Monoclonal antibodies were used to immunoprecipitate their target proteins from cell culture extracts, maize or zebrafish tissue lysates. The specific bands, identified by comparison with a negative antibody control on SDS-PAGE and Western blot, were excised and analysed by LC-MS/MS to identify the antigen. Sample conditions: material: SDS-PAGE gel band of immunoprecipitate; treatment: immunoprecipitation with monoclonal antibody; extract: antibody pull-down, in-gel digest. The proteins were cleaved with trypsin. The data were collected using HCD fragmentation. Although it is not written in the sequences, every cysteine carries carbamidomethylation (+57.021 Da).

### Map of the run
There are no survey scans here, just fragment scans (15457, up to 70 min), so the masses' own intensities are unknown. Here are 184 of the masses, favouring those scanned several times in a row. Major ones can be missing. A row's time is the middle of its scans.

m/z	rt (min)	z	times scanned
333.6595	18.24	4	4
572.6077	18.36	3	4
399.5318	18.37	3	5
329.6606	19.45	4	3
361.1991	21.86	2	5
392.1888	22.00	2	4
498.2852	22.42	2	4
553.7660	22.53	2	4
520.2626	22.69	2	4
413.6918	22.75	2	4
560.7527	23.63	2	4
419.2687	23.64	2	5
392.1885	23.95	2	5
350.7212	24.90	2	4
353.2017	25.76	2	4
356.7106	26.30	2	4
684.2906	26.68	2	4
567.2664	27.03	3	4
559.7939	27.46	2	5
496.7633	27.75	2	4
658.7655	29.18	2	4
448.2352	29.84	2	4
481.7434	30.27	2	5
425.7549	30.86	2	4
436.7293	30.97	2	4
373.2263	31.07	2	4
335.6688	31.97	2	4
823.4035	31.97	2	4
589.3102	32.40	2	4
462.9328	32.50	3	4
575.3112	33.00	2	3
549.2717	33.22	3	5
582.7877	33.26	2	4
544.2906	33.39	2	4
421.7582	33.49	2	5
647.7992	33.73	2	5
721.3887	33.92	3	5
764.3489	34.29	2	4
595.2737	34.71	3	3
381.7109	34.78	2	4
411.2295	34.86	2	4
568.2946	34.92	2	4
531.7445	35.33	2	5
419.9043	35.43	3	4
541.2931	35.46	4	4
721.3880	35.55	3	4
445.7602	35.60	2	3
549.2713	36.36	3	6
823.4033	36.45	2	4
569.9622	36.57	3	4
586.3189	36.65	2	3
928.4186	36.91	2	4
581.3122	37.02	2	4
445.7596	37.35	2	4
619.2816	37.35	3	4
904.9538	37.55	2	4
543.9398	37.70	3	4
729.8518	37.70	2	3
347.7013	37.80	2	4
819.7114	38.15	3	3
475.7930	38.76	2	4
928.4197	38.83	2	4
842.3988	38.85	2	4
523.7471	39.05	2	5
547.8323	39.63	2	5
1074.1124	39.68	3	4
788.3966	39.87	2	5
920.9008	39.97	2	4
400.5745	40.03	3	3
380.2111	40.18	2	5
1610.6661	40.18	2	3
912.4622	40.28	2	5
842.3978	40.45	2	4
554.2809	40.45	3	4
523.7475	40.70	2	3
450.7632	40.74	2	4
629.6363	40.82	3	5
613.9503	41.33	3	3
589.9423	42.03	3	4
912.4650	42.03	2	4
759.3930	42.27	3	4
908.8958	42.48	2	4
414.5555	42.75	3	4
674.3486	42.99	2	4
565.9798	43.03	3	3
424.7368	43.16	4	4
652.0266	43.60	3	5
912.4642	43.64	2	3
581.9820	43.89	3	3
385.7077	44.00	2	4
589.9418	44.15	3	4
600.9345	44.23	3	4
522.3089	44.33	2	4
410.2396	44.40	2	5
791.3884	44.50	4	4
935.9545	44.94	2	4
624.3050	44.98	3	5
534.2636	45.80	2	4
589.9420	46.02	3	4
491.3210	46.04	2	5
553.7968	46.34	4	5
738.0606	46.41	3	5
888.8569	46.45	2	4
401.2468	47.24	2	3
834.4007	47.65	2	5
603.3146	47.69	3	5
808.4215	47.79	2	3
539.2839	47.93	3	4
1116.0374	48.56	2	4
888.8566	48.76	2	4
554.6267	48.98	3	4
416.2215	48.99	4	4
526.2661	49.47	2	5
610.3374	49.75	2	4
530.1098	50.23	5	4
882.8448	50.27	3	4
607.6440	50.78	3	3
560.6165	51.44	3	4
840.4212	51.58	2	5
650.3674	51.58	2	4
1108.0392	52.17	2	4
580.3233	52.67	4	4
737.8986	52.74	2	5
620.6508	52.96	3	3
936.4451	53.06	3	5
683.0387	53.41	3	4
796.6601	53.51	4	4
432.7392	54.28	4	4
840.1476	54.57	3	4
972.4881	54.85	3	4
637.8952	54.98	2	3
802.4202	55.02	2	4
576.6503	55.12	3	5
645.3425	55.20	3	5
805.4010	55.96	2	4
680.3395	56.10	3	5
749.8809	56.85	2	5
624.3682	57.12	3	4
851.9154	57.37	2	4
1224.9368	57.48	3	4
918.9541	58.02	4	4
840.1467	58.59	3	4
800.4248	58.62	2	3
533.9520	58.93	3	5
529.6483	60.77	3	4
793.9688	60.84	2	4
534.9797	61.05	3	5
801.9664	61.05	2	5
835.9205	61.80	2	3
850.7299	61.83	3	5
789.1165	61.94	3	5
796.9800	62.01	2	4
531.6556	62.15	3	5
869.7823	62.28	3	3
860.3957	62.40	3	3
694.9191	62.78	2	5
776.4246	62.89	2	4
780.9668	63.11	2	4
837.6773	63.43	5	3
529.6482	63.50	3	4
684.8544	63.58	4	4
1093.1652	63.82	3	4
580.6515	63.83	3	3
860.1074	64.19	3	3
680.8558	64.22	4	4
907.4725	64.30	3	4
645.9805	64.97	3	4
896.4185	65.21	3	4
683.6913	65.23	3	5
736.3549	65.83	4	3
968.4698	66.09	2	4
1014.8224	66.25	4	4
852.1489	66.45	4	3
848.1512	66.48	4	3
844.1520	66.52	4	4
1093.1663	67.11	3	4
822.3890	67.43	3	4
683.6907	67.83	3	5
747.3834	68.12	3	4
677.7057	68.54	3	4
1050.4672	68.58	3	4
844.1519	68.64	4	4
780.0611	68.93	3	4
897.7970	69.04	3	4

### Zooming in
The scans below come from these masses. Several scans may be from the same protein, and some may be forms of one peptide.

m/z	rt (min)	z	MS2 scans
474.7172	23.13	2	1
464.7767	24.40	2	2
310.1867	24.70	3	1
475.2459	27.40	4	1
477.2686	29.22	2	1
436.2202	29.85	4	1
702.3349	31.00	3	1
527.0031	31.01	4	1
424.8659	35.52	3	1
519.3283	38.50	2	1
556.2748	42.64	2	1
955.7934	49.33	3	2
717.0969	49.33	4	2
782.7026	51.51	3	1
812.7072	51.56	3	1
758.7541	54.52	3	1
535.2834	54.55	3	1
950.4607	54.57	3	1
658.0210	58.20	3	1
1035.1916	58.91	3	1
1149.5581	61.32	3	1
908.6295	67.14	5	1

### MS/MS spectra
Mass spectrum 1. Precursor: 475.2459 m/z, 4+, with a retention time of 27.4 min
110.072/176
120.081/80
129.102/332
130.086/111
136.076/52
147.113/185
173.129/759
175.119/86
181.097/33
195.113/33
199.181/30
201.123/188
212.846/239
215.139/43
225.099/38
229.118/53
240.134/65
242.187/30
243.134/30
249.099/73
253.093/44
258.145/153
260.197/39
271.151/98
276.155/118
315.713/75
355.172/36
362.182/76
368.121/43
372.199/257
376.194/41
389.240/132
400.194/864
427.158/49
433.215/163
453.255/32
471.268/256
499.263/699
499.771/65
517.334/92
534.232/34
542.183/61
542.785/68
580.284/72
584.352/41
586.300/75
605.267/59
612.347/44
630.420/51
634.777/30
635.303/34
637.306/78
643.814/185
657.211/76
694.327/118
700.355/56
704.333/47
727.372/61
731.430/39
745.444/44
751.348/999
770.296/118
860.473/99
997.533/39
Top candidate: RGGEVLDSSHDDIKLEK
Estimated probability: 99%
Interpreted peaks:
400.194 b4
499.263 b5
129.102 y1-H2O
372.199 a4
471.268 a5
201.123 EV-CO internal
147.113 y1
643.814 y11(2+)
110.072 imm(H)
258.145 y2-H2O
389.240 y3
276.155 y2
130.086 y1-NH3
860.473 y7
271.151 b3
517.334 y4
586.300 y10(2+)
315.713 y5(2+)
542.785 y9(2+)
727.372 b7
700.355 y12(2+)
229.118 EV internal
630.420 y5
427.158 DSSH internal
612.347 b6
745.444 y6
253.093 HD internal
368.121 HDD internal
215.139 LE-CO internal
584.352 a6
997.533 y8
225.099 SH internal
635.303 y11-NH3(2+)
243.134 LE internal
242.187 IK internal
634.777 b12(2+)

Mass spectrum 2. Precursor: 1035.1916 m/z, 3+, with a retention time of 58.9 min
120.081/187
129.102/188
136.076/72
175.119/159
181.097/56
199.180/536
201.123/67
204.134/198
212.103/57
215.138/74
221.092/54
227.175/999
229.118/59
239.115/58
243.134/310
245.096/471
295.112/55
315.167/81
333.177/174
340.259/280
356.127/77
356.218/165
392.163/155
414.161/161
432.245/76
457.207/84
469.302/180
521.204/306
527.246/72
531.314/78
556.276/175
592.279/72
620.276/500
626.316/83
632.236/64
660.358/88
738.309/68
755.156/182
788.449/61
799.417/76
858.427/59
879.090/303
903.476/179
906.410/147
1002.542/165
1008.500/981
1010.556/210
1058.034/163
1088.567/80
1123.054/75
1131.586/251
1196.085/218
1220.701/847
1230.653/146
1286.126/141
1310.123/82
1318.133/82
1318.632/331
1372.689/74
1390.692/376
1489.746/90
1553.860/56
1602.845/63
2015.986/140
Top candidate: LLLEPM[Oxidation]FEVPNSDIVCVEVDKEVVEGK
Estimated probability: 99%
Interpreted peaks:
227.175 b2
1008.500 y18(2+)
199.180 a2
620.276 PM[Oxidation]FEV internal
245.096 PM[Oxidation] internal
1390.692 y12
243.134 LE internal
521.204 EPM[Oxidation]F internal
340.259 b3
1131.586 y10
1196.085 y21(2+)
204.134 y2
129.102 y1-H2O
120.081 imm(F)
469.302 b4
903.476 y8
333.177 y3
1002.542 y9
356.218 LLE internal
1058.034 y19(2+)
414.161 PNSD internal
392.163 PM[Oxidation]F internal
1230.653 y11
1286.126 y23-CH4SO(2+)
2015.986 y18
1489.746 y13
660.358 y6
626.316 PNSDIV internal
1318.133 y23(2+)
315.167 y3-H2O
1088.567 b9
531.314 y5
432.245 y4
215.138 LE-CO internal
1372.689 y12-H2O
527.246 PNSDI internal
201.123 EV-CO internal
1602.845 y14
788.449 y7
229.118 EV internal
212.103 PN internal
295.112 M[Oxidation]F internal

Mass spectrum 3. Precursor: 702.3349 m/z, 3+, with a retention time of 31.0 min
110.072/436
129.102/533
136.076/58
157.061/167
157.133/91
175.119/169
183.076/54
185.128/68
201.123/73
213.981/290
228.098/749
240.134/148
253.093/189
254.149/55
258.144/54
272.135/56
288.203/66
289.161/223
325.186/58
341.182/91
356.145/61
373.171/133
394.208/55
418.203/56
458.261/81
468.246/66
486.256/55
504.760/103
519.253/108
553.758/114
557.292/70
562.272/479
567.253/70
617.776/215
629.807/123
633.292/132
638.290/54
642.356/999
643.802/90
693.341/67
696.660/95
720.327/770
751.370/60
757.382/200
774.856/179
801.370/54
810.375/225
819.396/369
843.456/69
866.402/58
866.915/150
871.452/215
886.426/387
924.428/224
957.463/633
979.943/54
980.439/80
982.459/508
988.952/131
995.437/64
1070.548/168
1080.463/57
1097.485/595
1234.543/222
Top candidate: KEDLAGGSLHDYVSNTENR
Estimated probability: 99%
Interpreted peaks:
720.327 y6
1097.485 y9
982.459 y8
562.272 b11(2+)
110.072 imm(H)
819.396 y7
810.375 y15(2+)
924.428 y17(2+)
289.161 y2
1234.543 y10
617.776 y10(2+)
871.452 b9
253.093 HD internal
774.856 y14(2+)
175.119 y1
866.915 y16(2+)
240.134 b2-H2O
373.171 b3
633.292 y5
988.952 y18(2+)
553.758 b11-NH3(2+)
519.253 y4
504.760 b10(2+)
696.660 p-NH3(3+)
157.133 LA-CO internal
643.802 b12(2+)
458.261 a4
980.439 y18-NH3(2+)
201.123 SL internal
557.292 b5
843.456 a9
185.128 LA internal
693.341 b13(2+)
468.246 b4-H2O
356.145 b3-NH3
136.076 imm(Y)
1080.463 y9-NH3
418.203 y3
272.135 y2-NH3
486.256 b4
258.144 b2
979.943 y18-H2O(2+)

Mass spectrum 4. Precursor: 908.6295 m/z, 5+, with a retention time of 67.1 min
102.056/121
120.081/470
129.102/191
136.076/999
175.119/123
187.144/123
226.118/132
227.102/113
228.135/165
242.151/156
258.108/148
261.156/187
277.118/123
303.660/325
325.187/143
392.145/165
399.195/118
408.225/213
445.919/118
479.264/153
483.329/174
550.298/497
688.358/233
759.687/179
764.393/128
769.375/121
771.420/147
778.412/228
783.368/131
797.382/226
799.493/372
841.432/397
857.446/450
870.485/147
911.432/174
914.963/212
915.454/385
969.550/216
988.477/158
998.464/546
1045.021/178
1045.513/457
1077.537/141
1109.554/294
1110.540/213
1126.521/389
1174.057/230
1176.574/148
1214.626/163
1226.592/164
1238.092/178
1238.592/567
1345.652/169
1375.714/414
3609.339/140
Top candidate: KLQIQCVVEDDKVGTDM[Oxidation]LEEQITAFEDYVQSM[Oxidation]DVAAFNK
Estimated probability: 99%
Interpreted peaks:
136.076 imm(Y)
998.464 y9
550.298 y5
120.081 imm(F)
857.446 b15(2+)
1126.521 y10
1109.554 b19(2+)
1174.057 b20(2+)
778.412 b13(2+)
969.550 b8
408.225 y3
914.963 b16(2+)
129.102 y1-H2O
261.156 y2
1238.092 b21(2+)
1045.021 b18(2+)
483.329 b4
911.432 y8
228.135 VQ internal
392.145 FED internal
988.477 b17(2+)
242.151 LQ internal
479.264 y4
258.108 EQ internal
771.420 b6
870.485 b7
325.187 y6(2+)
764.393 y7
277.118 FE internal
102.056 imm(E)

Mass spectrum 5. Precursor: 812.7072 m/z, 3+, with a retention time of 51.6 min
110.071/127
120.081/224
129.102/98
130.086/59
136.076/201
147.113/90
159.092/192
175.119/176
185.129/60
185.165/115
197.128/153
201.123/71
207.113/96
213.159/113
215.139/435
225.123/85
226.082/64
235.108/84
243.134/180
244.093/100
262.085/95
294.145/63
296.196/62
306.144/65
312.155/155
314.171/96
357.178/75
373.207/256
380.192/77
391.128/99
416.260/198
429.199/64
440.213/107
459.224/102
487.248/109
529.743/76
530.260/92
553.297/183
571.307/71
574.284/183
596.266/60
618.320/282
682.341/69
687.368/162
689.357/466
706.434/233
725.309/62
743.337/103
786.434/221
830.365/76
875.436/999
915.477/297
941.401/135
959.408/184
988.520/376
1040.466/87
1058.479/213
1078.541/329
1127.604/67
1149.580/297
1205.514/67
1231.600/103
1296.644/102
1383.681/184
Top candidate: ELHSEFSEVM[Oxidation]NEIWASDQIR
Estimated probability: 99%
Interpreted peaks:
875.436 y7
689.357 y6
215.139 a2
988.520 y8
618.320 y5
120.081 imm(F)
1058.479 b9
416.260 y3
159.092 imm(W)
959.408 b8
243.134 b2
175.119 y1
941.401 b8-H2O
110.071 imm(H)
1231.600 y10
743.337 b6
244.093 NE internal
391.128 M[Oxidation]NE internal
207.113 FS-CO internal
262.085 M[Oxidation]N internal
1040.466 b9-H2O
225.123 b2-H2O
235.108 FS internal
380.192 b3
529.743 b9(2+)
830.365 b7
357.178 NEI internal
1205.514 b10
226.082 NE-H2O internal
596.266 b5

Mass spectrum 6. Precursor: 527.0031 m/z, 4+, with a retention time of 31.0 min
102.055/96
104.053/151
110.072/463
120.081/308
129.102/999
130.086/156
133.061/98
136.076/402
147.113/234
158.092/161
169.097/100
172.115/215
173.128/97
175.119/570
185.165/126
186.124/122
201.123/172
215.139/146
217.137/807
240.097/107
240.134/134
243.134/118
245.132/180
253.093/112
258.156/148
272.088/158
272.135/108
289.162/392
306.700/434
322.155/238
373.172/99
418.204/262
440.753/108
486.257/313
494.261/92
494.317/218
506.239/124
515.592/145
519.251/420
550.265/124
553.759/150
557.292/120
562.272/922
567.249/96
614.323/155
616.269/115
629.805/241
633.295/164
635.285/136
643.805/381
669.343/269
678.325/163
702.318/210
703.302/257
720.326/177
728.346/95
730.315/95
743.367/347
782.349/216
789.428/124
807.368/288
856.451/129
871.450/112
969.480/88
Same neutral mass as scan 3, in a different charge state and at about the same time. Shared peaks include scan 3's b11(2+), b12(2+), y1, y2, y3, y4, y5 and y6.
Top candidate: KEDLAGGSLHDYVSNTENR
Estimated probability: 99%
Interpreted peaks:
562.272 b11(2+)
175.119 y1
110.072 imm(H)
519.251 y4
136.076 imm(Y)
289.162 y2
643.805 b12(2+)
486.257 b4
418.204 y3
703.302 y6-NH3
702.318 y6-H2O
720.326 y6
201.123 SL internal
633.295 y5
158.092 y1-NH3
553.759 b11-NH3(2+)
635.285 b12-NH3(2+)
240.134 b2-H2O
557.292 b5
616.269 y5-NH3
253.093 HD internal
871.450 b9
272.135 y2-NH3
373.172 b3
173.128 SL-CO internal
102.055 imm(E)
728.346 b14-NH3(2+)

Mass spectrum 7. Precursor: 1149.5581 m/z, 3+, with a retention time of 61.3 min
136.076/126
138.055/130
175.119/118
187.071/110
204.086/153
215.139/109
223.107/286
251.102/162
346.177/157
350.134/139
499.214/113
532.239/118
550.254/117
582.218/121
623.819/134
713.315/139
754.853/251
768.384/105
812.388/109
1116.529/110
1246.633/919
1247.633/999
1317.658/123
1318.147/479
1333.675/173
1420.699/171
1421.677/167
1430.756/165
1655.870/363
Top candidate: SYIEGYVPSQ[Deamidated]ADVAVFEAVSSPPPADLCHALR
Estimated probability: 40%
Interpreted peaks:
1247.633 y11+i
1246.633 y11
1318.147 y25(2+)
223.107 a2
1333.675 y12
1420.699 y13
251.102 b2
346.177 b3-H2O
350.134 EGY internal
713.315 b6
623.819 y11(2+)
136.076 imm(Y)
175.119 y1
532.239 b5-H2O
550.254 b5
187.071 EG internal
812.388 b7

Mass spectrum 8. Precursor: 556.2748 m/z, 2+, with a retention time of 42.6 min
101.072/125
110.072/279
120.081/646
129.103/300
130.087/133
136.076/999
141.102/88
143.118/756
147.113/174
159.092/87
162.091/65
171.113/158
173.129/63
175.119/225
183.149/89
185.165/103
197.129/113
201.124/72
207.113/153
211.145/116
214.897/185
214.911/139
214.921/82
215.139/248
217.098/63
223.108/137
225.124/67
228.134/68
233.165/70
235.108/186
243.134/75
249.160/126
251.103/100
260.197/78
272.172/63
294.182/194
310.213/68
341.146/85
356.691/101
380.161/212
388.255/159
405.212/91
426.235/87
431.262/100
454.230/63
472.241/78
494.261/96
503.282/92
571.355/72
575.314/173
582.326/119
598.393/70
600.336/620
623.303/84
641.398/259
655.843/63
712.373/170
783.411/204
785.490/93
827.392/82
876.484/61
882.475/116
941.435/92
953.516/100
Top candidate: GINGFEAEFK
Estimated probability: 99%
Interpreted peaks:
143.118 a2
120.081 imm(F)
129.103 y1-H2O
294.182 y2
147.113 y1
171.113 b2
130.087 y1-NH3
494.261 y4
941.435 y8
405.212 y3-H2O
623.303 y5
827.392 y7

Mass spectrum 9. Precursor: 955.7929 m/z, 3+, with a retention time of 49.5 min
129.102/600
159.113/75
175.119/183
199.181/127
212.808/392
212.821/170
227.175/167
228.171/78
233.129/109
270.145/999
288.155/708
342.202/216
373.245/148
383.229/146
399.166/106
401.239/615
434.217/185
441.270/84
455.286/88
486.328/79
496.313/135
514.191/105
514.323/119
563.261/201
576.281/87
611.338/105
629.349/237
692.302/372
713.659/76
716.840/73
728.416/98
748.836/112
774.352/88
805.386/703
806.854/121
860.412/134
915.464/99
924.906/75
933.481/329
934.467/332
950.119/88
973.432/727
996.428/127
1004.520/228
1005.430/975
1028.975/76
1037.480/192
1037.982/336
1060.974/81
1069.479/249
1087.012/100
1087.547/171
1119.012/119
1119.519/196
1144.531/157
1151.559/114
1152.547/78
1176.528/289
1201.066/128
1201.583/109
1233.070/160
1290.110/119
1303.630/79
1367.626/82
Top candidate: no peptide assigned

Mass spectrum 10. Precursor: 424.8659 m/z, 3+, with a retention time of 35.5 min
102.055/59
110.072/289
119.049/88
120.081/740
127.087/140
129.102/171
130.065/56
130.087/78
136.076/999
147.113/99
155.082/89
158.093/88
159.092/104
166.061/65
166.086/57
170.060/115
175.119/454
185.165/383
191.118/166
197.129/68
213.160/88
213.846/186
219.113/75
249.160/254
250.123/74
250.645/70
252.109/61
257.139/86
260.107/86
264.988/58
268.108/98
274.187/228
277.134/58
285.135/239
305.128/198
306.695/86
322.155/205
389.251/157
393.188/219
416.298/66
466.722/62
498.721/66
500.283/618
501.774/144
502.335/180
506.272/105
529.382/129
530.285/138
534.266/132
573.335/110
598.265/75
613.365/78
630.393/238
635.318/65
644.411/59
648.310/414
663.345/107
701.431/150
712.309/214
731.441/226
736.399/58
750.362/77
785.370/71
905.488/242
Top candidate: YIFHNFM[Oxidation]ER
Estimated probability: 98%
Interpreted peaks:
136.076 imm(Y)
120.081 imm(F)
175.119 y1
648.310 y5-CH4SO
110.072 imm(H)
249.160 a2
712.309 y5
534.266 y4-CH4SO
158.093 y1-NH3
598.265 y4
785.370 y6-CH4SO
498.721 y7(2+)
466.722 y7-CH4SO(2+)
102.055 imm(E)

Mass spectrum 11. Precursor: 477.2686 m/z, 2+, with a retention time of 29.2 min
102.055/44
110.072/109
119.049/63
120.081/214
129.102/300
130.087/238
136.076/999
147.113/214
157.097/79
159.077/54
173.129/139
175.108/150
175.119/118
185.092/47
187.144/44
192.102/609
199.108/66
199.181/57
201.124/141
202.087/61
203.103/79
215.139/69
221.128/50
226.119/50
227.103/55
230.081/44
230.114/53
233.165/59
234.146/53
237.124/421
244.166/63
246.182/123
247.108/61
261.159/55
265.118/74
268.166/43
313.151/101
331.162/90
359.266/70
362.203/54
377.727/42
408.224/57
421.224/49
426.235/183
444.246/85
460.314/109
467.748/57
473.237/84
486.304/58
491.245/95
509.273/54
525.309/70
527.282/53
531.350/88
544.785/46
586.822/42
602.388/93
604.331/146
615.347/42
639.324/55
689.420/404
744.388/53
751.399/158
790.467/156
Top candidate: YTSAATLVK
Estimated probability: 99%
Interpreted peaks:
136.076 imm(Y)
237.124 a2
689.420 y7
129.102 y1-H2O
130.087 y1-NH3
147.113 y1
790.467 y8
246.182 y2
460.314 y4
602.388 y6
331.162 TSAA internal
531.350 y5
265.118 b2
359.266 y3
247.108 b2-H2O
230.114 SAA internal
Probable co-eluting peptide: TTFLEQSK/2 at m/z 477.25, with b2 203.103, y2 234.146, y3 362.203, y4 491.245, y5 604.331, y6 751.399

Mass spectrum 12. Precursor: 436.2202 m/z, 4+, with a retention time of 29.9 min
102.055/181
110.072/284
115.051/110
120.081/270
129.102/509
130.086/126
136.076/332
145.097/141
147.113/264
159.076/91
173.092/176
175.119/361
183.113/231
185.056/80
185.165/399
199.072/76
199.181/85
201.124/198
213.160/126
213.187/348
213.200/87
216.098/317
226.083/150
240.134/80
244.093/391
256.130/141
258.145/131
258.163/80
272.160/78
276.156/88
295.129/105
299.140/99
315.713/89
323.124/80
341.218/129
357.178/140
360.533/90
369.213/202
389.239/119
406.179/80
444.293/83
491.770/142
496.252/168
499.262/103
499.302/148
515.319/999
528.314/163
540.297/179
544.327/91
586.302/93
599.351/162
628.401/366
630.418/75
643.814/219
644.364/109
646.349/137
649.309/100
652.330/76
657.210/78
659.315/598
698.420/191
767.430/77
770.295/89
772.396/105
Relative to scan 1, this peptide measures about 156.10 Da lighter. Recurring here: that scan's y1, y2, y3, y5, y5(2+), y10(2+) and y11(2+). Shifted by that mass: scan 1's b3 to 115.051 (b2 here), b4 to 244.093 (b3 here).
Top candidate: GGEVLDSSHDDIKLEK
Estimated probability: 99%
Interpreted peaks:
129.102 y1-H2O
244.093 b3
216.098 a3
110.072 imm(H)
147.113 y1
643.814 y11(2+)
102.055 imm(E)
226.083 b3-H2O
258.145 y2-H2O
130.086 y1-NH3
389.239 y3
115.051 b2
586.302 y10(2+)
315.713 y5(2+)
276.156 y2
630.418 y5

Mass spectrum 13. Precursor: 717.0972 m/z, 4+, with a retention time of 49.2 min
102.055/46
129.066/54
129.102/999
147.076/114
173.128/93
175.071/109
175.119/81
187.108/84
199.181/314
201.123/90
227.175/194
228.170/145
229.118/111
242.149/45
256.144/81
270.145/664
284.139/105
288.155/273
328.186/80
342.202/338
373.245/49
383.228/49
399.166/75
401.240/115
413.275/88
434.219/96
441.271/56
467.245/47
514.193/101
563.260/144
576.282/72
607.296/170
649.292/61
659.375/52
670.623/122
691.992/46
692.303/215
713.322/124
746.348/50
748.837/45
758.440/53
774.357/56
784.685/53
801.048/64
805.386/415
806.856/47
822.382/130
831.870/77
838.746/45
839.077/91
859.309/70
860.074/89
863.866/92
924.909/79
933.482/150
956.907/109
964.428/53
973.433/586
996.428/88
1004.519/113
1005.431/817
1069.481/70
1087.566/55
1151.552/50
Top candidate: SSILLDVKPWDDETDM[Oxidation]AKLEECVR
Estimated probability: 95%
Interpreted peaks:
1005.431 y16(2+)
270.145 b3-H2O
973.433 y16-CH4SO(2+)
805.386 y6
342.202 LLD internal
199.181 IL-CO internal
288.155 b3
692.303 y5
227.175 IL internal
933.482 y7
228.170 VK internal
563.260 y4
822.382 y20(3+)
713.322 y17(3+)
670.623 y16(3+)
401.240 b4
147.076 a2
1004.519 y8
229.118 LD internal
956.907 y15(2+)
175.071 b2
284.139 PW internal
514.193 PWDD internal
434.219 y3
173.128 SI-CO internal
863.866 y14(2+)
201.123 SI internal
860.074 y21(3+)
996.428 y16-H2O(2+)
175.119 y1
256.144 PW-CO internal
328.186 LDV internal
924.909 y15-CH4SO(2+)
831.870 y14-CH4SO(2+)
399.166 PWD internal
576.282 y9(2+)
1069.481 y17(2+)
441.271 LLDV internal
784.685 y19(3+)
1151.552 y9
746.348 y18(3+)
373.245 a4
383.228 b4-H2O
467.245 y7(2+)
102.055 imm(E)
748.837 y12(2+)

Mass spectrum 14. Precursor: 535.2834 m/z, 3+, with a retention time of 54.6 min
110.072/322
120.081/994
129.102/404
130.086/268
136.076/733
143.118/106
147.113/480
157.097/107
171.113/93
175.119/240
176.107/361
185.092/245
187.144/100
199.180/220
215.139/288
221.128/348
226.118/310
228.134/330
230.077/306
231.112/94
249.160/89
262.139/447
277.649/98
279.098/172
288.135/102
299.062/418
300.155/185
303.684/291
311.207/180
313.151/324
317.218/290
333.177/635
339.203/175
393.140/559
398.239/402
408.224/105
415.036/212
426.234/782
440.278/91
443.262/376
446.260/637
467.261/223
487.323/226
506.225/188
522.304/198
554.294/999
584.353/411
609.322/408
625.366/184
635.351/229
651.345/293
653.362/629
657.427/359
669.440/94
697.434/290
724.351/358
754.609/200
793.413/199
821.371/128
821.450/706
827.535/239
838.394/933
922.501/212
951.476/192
Top candidate: SPAGLQVLNDYLADK
Estimated probability: 99%
Interpreted peaks:
554.294 b6
838.394 y7
426.234 b5
136.076 imm(Y)
446.260 y4
333.177 y3
653.362 b7
393.140 NDY internal
147.113 y1
262.139 y2
609.322 y5
129.102 y1-H2O
398.239 a5
724.351 y6
228.134 a3
313.151 b4
226.118 PAG internal
230.077 ND internal
130.086 y1-NH3
185.092 b2
635.351 b7-H2O
467.261 PAGLQ internal
951.476 y8
506.225 LNDY internal
300.155 LAD internal
625.366 a7
339.203 PAGL internal
279.098 DY internal
821.371 y7-NH3
157.097 a2
143.118 GL-CO internal
408.224 b5-H2O
171.113 GL internal
Probable co-eluting peptide: RIVSQLLTLM[Oxidation]DGLK/3 at m/z 534.98, with y3 317.218, b5 584.353, b6 697.434, y7 793.413

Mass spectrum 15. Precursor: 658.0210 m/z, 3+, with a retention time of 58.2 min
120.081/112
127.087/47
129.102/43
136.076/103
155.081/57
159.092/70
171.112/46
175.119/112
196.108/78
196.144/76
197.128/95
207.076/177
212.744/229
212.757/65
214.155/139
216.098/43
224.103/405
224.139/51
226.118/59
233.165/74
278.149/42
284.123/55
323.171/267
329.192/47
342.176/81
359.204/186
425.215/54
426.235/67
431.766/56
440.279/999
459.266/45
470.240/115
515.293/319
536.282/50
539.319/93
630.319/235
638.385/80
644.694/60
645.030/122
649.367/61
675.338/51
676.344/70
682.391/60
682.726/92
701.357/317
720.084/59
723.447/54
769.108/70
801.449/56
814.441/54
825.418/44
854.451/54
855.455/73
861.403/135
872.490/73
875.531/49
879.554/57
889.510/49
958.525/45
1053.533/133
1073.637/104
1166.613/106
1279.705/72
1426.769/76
Top candidate: no peptide assigned

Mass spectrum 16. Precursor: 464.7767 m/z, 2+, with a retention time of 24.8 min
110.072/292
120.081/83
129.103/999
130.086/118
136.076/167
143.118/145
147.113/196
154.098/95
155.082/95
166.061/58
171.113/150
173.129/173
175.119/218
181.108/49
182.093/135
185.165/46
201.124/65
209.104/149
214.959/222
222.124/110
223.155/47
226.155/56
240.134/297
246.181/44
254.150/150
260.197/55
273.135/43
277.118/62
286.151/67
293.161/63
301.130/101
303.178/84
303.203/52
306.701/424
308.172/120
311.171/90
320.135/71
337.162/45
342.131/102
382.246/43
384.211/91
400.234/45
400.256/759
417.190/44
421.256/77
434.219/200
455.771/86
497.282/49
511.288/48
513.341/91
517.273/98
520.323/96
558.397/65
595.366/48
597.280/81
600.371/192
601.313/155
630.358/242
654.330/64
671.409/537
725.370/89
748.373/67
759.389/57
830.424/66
Top candidate: EKASLPGVK
Estimated probability: 99%
Interpreted peaks:
129.103 y1-H2O
400.256 y4
671.409 y7
240.134 b2-H2O
147.113 y1
600.371 y6
254.150 PGV internal
130.086 y1-NH3
513.341 y5
311.171 b3-H2O
455.771 p-H2O(2+)
303.203 y3
511.288 b5-H2O
246.181 y2
382.246 y4-H2O

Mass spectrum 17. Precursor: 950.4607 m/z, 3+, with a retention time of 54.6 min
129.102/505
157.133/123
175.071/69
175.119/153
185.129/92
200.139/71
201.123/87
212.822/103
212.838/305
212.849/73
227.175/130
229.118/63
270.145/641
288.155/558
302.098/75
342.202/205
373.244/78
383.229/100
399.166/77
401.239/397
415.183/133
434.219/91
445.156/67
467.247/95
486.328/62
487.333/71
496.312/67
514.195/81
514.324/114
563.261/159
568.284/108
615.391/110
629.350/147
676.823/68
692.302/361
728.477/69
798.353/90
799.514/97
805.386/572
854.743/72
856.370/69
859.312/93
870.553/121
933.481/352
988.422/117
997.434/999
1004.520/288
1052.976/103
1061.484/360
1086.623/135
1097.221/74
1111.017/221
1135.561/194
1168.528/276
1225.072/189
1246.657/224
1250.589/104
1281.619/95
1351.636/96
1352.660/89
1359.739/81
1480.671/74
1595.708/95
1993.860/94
Compared with scan 13, the neutral mass is about 16.00 Da lighter. The peaks in common include that scan's y1, y3, y4, y5, y6, y7, y7(2+) and y8. Shifted by that mass, divided by the ion's charge: scan 13's y9 to 1135.561, y9(2+) to 568.284, y16(2+) to 997.434, y17(2+) to 1061.484, y21(3+) to 854.743.
Top candidate: SSILLDVKPWDDETDMAKLEECVR
Estimated probability: 99%
Interpreted peaks:
997.434 y16(2+)
270.145 b3-H2O
805.386 y6
288.155 b3
401.239 b4
692.302 y5
1061.484 y17(2+)
933.481 y7
1004.520 y8
1168.528 y19(2+)
1111.017 y18(2+)
342.202 LLD internal
1135.561 y9
1225.072 y20(2+)
563.261 y4
175.119 y1
629.350 b6
227.175 IL internal
988.422 y16-H2O(2+)
514.324 b5
568.284 y9(2+)
1250.589 y10
1052.976 y17-NH3(2+)
383.229 b4-H2O
1351.636 y11
1595.708 y13
1281.619 y21(2+)
467.247 y7(2+)
1993.860 y16
434.219 y3
798.353 y13(2+)
201.123 SI internal
514.195 PWDD internal
373.244 a4
399.166 PWD internal
1480.671 y12
854.743 y21(3+)
200.139 AK internal
175.071 b2
496.312 b5-H2O
229.118 LD internal
486.328 a5
Probable co-eluting peptide: LADDVDLEQVANETHGHVGADLAALCSEAALQAIRK/4 at m/z 950.98, with b2 185.129, b4 415.183, y4 487.333, y5 615.391, y6 728.477, y7 799.514, y8 870.553, y10 1086.623, y11 1246.657, y12 1359.739

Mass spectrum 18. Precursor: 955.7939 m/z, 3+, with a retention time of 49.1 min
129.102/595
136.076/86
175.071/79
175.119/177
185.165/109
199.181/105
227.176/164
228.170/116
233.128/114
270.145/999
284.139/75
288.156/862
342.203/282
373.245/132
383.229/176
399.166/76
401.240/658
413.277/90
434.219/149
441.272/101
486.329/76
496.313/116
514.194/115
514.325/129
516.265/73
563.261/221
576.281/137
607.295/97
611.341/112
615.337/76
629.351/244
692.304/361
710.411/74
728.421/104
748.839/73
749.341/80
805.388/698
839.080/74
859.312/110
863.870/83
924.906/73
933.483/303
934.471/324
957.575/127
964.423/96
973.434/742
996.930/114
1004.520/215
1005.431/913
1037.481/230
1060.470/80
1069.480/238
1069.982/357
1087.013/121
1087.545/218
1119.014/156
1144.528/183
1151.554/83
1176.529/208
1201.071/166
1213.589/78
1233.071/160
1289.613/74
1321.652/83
Top candidate: none found

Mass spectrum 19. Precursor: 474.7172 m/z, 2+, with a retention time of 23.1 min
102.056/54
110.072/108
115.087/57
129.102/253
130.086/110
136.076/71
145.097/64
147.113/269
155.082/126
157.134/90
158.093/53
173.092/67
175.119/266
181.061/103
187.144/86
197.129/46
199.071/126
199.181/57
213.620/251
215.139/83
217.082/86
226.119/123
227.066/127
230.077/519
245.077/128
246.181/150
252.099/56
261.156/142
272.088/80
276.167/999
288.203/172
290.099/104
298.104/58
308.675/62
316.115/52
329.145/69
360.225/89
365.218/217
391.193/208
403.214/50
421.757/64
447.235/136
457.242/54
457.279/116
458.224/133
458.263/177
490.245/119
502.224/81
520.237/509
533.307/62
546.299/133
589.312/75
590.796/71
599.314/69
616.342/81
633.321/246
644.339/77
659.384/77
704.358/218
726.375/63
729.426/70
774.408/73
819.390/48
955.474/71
Top candidate: EIEGEDTR
Estimated probability: 70%
Alternative assignments: EDVESQNK 5%; EIADETDR 5%
Interpreted peaks for the first candidate:
276.167 y2
520.237 y4
175.119 y1
391.193 y3
215.139 a2
502.224 y4-H2O
298.104 EGE-H2O internal
102.056 a1
158.093 y1-NH3
316.115 EGE internal
819.390 y7
Probable co-eluting peptide: ATAPQTQHVSPMR/3 at m/z 475.24, with b2 173.092, y3 403.214, y4 490.245, y5 589.312, y6 726.375, y8 955.474

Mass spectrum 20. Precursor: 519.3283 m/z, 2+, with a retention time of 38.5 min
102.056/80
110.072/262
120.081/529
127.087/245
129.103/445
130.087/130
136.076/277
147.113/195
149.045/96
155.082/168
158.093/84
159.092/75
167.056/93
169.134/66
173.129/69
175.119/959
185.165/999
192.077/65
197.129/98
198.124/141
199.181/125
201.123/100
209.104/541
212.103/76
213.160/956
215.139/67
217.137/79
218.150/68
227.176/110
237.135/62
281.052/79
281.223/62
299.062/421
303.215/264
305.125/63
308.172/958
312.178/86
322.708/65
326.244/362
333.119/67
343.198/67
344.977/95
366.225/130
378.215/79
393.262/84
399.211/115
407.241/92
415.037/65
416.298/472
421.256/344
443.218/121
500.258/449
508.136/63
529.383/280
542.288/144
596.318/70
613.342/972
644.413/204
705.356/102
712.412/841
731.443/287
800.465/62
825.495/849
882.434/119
Top candidate: VLLVLTSHR
Estimated probability: 99%
Interpreted peaks:
185.165 a2
613.342 y5
175.119 y1
213.160 b2
825.495 y7
712.412 y6
500.258 y4
326.244 b3
110.072 imm(H)
199.181 LL-CO internal
399.211 y3
227.176 LL internal
197.129 LT-H2O internal
312.178 y2
158.093 y1-NH3
596.318 y5-NH3
215.139 LT internal

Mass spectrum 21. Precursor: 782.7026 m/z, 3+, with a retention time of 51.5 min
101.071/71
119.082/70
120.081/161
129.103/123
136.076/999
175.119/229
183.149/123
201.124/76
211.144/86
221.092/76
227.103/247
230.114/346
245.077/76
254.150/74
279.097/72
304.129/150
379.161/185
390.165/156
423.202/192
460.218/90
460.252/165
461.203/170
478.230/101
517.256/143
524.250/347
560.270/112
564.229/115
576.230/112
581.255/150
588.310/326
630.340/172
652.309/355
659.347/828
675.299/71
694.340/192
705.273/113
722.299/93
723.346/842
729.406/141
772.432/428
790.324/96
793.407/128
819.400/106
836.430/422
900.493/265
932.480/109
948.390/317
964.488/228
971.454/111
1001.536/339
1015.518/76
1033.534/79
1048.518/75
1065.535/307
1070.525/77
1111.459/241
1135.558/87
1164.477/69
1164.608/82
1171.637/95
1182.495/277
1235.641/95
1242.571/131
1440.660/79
Top candidate: ASYGVEDPEYAVTQLAQTTM[Oxidation]R
Estimated probability: 99%
Interpreted peaks:
136.076 imm(Y)
723.346 y6
659.347 y6-CH4SO
772.432 y7-CH4SO
836.430 y7
652.309 y5
524.250 y4
230.114 TQ internal
1001.536 y9-CH4SO
588.310 y5-CH4SO
948.390 b9
1065.535 y9
1182.495 b11
900.493 y8-CH4SO
227.103 PE internal
1111.459 b10
175.119 y1
964.488 y8
423.202 y3
379.161 b4
461.203 PEYA internal
460.252 y4-CH4SO
390.165 PEY internal
304.129 b3-H2O
560.270 PEYAV internal
819.400 y7-NH3
478.230 b5
1171.637 y11-CH4SO
1235.641 y11
722.299 b7
460.218 b5-H2O
1164.608 y10
201.124 VT internal
221.092 YG internal
245.077 ED internal
1048.518 y9-NH3
101.071 imm(Q)
1164.477 b11-H2O

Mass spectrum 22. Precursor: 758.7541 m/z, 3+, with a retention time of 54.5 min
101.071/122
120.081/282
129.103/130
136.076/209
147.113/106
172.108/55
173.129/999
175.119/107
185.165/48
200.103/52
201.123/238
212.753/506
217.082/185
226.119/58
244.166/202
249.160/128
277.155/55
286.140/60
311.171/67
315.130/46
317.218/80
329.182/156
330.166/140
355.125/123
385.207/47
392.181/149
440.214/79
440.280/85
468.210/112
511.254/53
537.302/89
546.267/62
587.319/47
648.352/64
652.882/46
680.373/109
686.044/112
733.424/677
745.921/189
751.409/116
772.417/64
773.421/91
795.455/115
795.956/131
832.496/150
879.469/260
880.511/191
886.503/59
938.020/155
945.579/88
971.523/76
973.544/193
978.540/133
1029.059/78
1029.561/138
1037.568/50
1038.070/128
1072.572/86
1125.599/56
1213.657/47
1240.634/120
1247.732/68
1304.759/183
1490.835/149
Top candidate: SIQADGLVWGSSKLVPVGYGIK
Estimated probability: 99%
Interpreted peaks:
173.129 a2
733.424 y7
201.123 b2
136.076 imm(Y)
973.544 y19(2+)
880.511 y17(2+)
745.921 y14(2+)
1304.759 y13
329.182 b3
938.020 y18(2+)
832.496 y8
1490.835 y14
1029.561 y20-NH3(2+)+i
795.956 y15(2+)+i
129.103 y1-H2O
101.071 imm(Q)
795.455 y15(2+)
147.113 y1
537.302 y5
945.579 y9
317.218 y3
1029.059 y20-NH3(2+)
1247.732 y12
311.171 b3-H2O
286.140 DGL internal
172.108 QA-CO internal
200.103 QA internal
1037.568 y20(2+)
385.207 DGLV internal
587.319 PVGYGI internal
315.130 QAD internal
652.882 y13(2+)

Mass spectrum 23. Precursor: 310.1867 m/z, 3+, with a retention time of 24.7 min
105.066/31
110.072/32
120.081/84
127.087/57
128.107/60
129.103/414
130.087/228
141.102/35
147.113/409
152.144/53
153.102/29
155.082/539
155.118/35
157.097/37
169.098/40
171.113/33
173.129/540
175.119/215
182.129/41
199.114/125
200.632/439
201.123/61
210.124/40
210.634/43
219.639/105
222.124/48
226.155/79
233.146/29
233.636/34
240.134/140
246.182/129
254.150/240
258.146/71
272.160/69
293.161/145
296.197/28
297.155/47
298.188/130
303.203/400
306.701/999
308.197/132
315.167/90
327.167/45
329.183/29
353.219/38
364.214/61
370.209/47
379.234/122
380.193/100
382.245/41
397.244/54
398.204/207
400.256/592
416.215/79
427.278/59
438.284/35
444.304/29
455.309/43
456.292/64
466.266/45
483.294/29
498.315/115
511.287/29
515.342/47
The same neutral mass as scan 16, in a different charge state and at about the same time. Recurring here: that scan's y1, y2, y3 and y4.
Top candidate: EKASLPGVK
Estimated probability: 99%
Interpreted peaks:
400.256 y4
200.632 y4(2+)
129.103 y1-H2O
147.113 y1
303.203 y3
254.150 PGV internal
130.087 y1-NH3
398.204 b4-H2O
240.134 b2-H2O
246.182 y2
416.215 b4
258.146 b2
272.160 ASL internal
382.245 y4-H2O
511.287 b5-H2O
329.183 b3

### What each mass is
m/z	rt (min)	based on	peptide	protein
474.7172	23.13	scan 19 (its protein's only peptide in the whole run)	EIEGEDTR (uncertain)	Polyadenylate-binding protein-interacting protein 3 (A0A1D6H885), if the peptide is right (rests on one peptide)
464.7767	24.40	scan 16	EKASLPGVK	EEF1B2
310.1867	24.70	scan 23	EKASLPGVK	EEF1B2
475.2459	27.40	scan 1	RGGEVLDSSHDDIKLEK	CLPX
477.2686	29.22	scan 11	YTSAATLVK	TRAV8-2 (or a close relative)
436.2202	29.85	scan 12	GGEVLDSSHDDIKLEK	CLPX
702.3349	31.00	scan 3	KEDLAGGSLHDYVSNTENR	GIMAP1
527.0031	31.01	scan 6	KEDLAGGSLHDYVSNTENR	GIMAP1
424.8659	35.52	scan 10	YIFHNFM[Oxidation]ER	ITIH4
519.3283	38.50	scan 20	VLLVLTSHR	WDR54
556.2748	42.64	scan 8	GINGFEAEFK	TRAV8-2 (or a close relative)
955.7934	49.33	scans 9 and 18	not assigned	-
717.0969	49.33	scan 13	SSILLDVKPWDDETDM[Oxidation]AKLEECVR	EEF1B2
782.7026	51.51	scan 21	ASYGVEDPEYAVTQLAQTTM[Oxidation]R	STOML2
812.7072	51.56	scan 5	ELHSEFSEVM[Oxidation]NEIWASDQIR	HADHA
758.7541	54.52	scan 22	SIQADGLVWGSSKLVPVGYGIK	EEF1B2
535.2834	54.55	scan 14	SPAGLQVLNDYLADK	EEF1B2
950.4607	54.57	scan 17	SSILLDVKPWDDETDMAKLEECVR	EEF1B2
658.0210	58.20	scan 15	not assigned	-
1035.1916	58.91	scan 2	LLLEPM[Oxidation]FEVPNSDIVCVEVDKEVVEGK	CLPX
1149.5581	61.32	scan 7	SYIEGYVPSQ[Deamidated]ADVAVFEAVSSPPPADLCHALR (only a guess)	EEF1B2, if the peptide is right
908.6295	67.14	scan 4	KLQIQCVVEDDKVGTDM[Oxidation]LEEQITAFEDYVQSM[Oxidation]DVAAFNK	EEF1B2

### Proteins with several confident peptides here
- Scans 1, 2 and 12: 3 peptides of ATP-dependent clpX-like chaperone, mitochondrial (CLPX, O76031, Homo sapiens). These scans cover residues 270-286 and 571-597 of its 633 residues.
- Scans 4, 13, 14, 16, 17, 22 and 23: 5 peptides of Elongation factor 1-beta (EEF1B2, P24534, Homo sapiens). These scans cover residues 8-22, 65-73 and 140-224 of its 225 residues. Scan 7 may belong here too.
- Scans 8 and 11: 2 peptides of T cell receptor alpha variable 8-2 (TRAV8-2, A0A0B4J237, Homo sapiens). These scans cover residues 69-87 of its 113 residues. Each could also come from a close relative.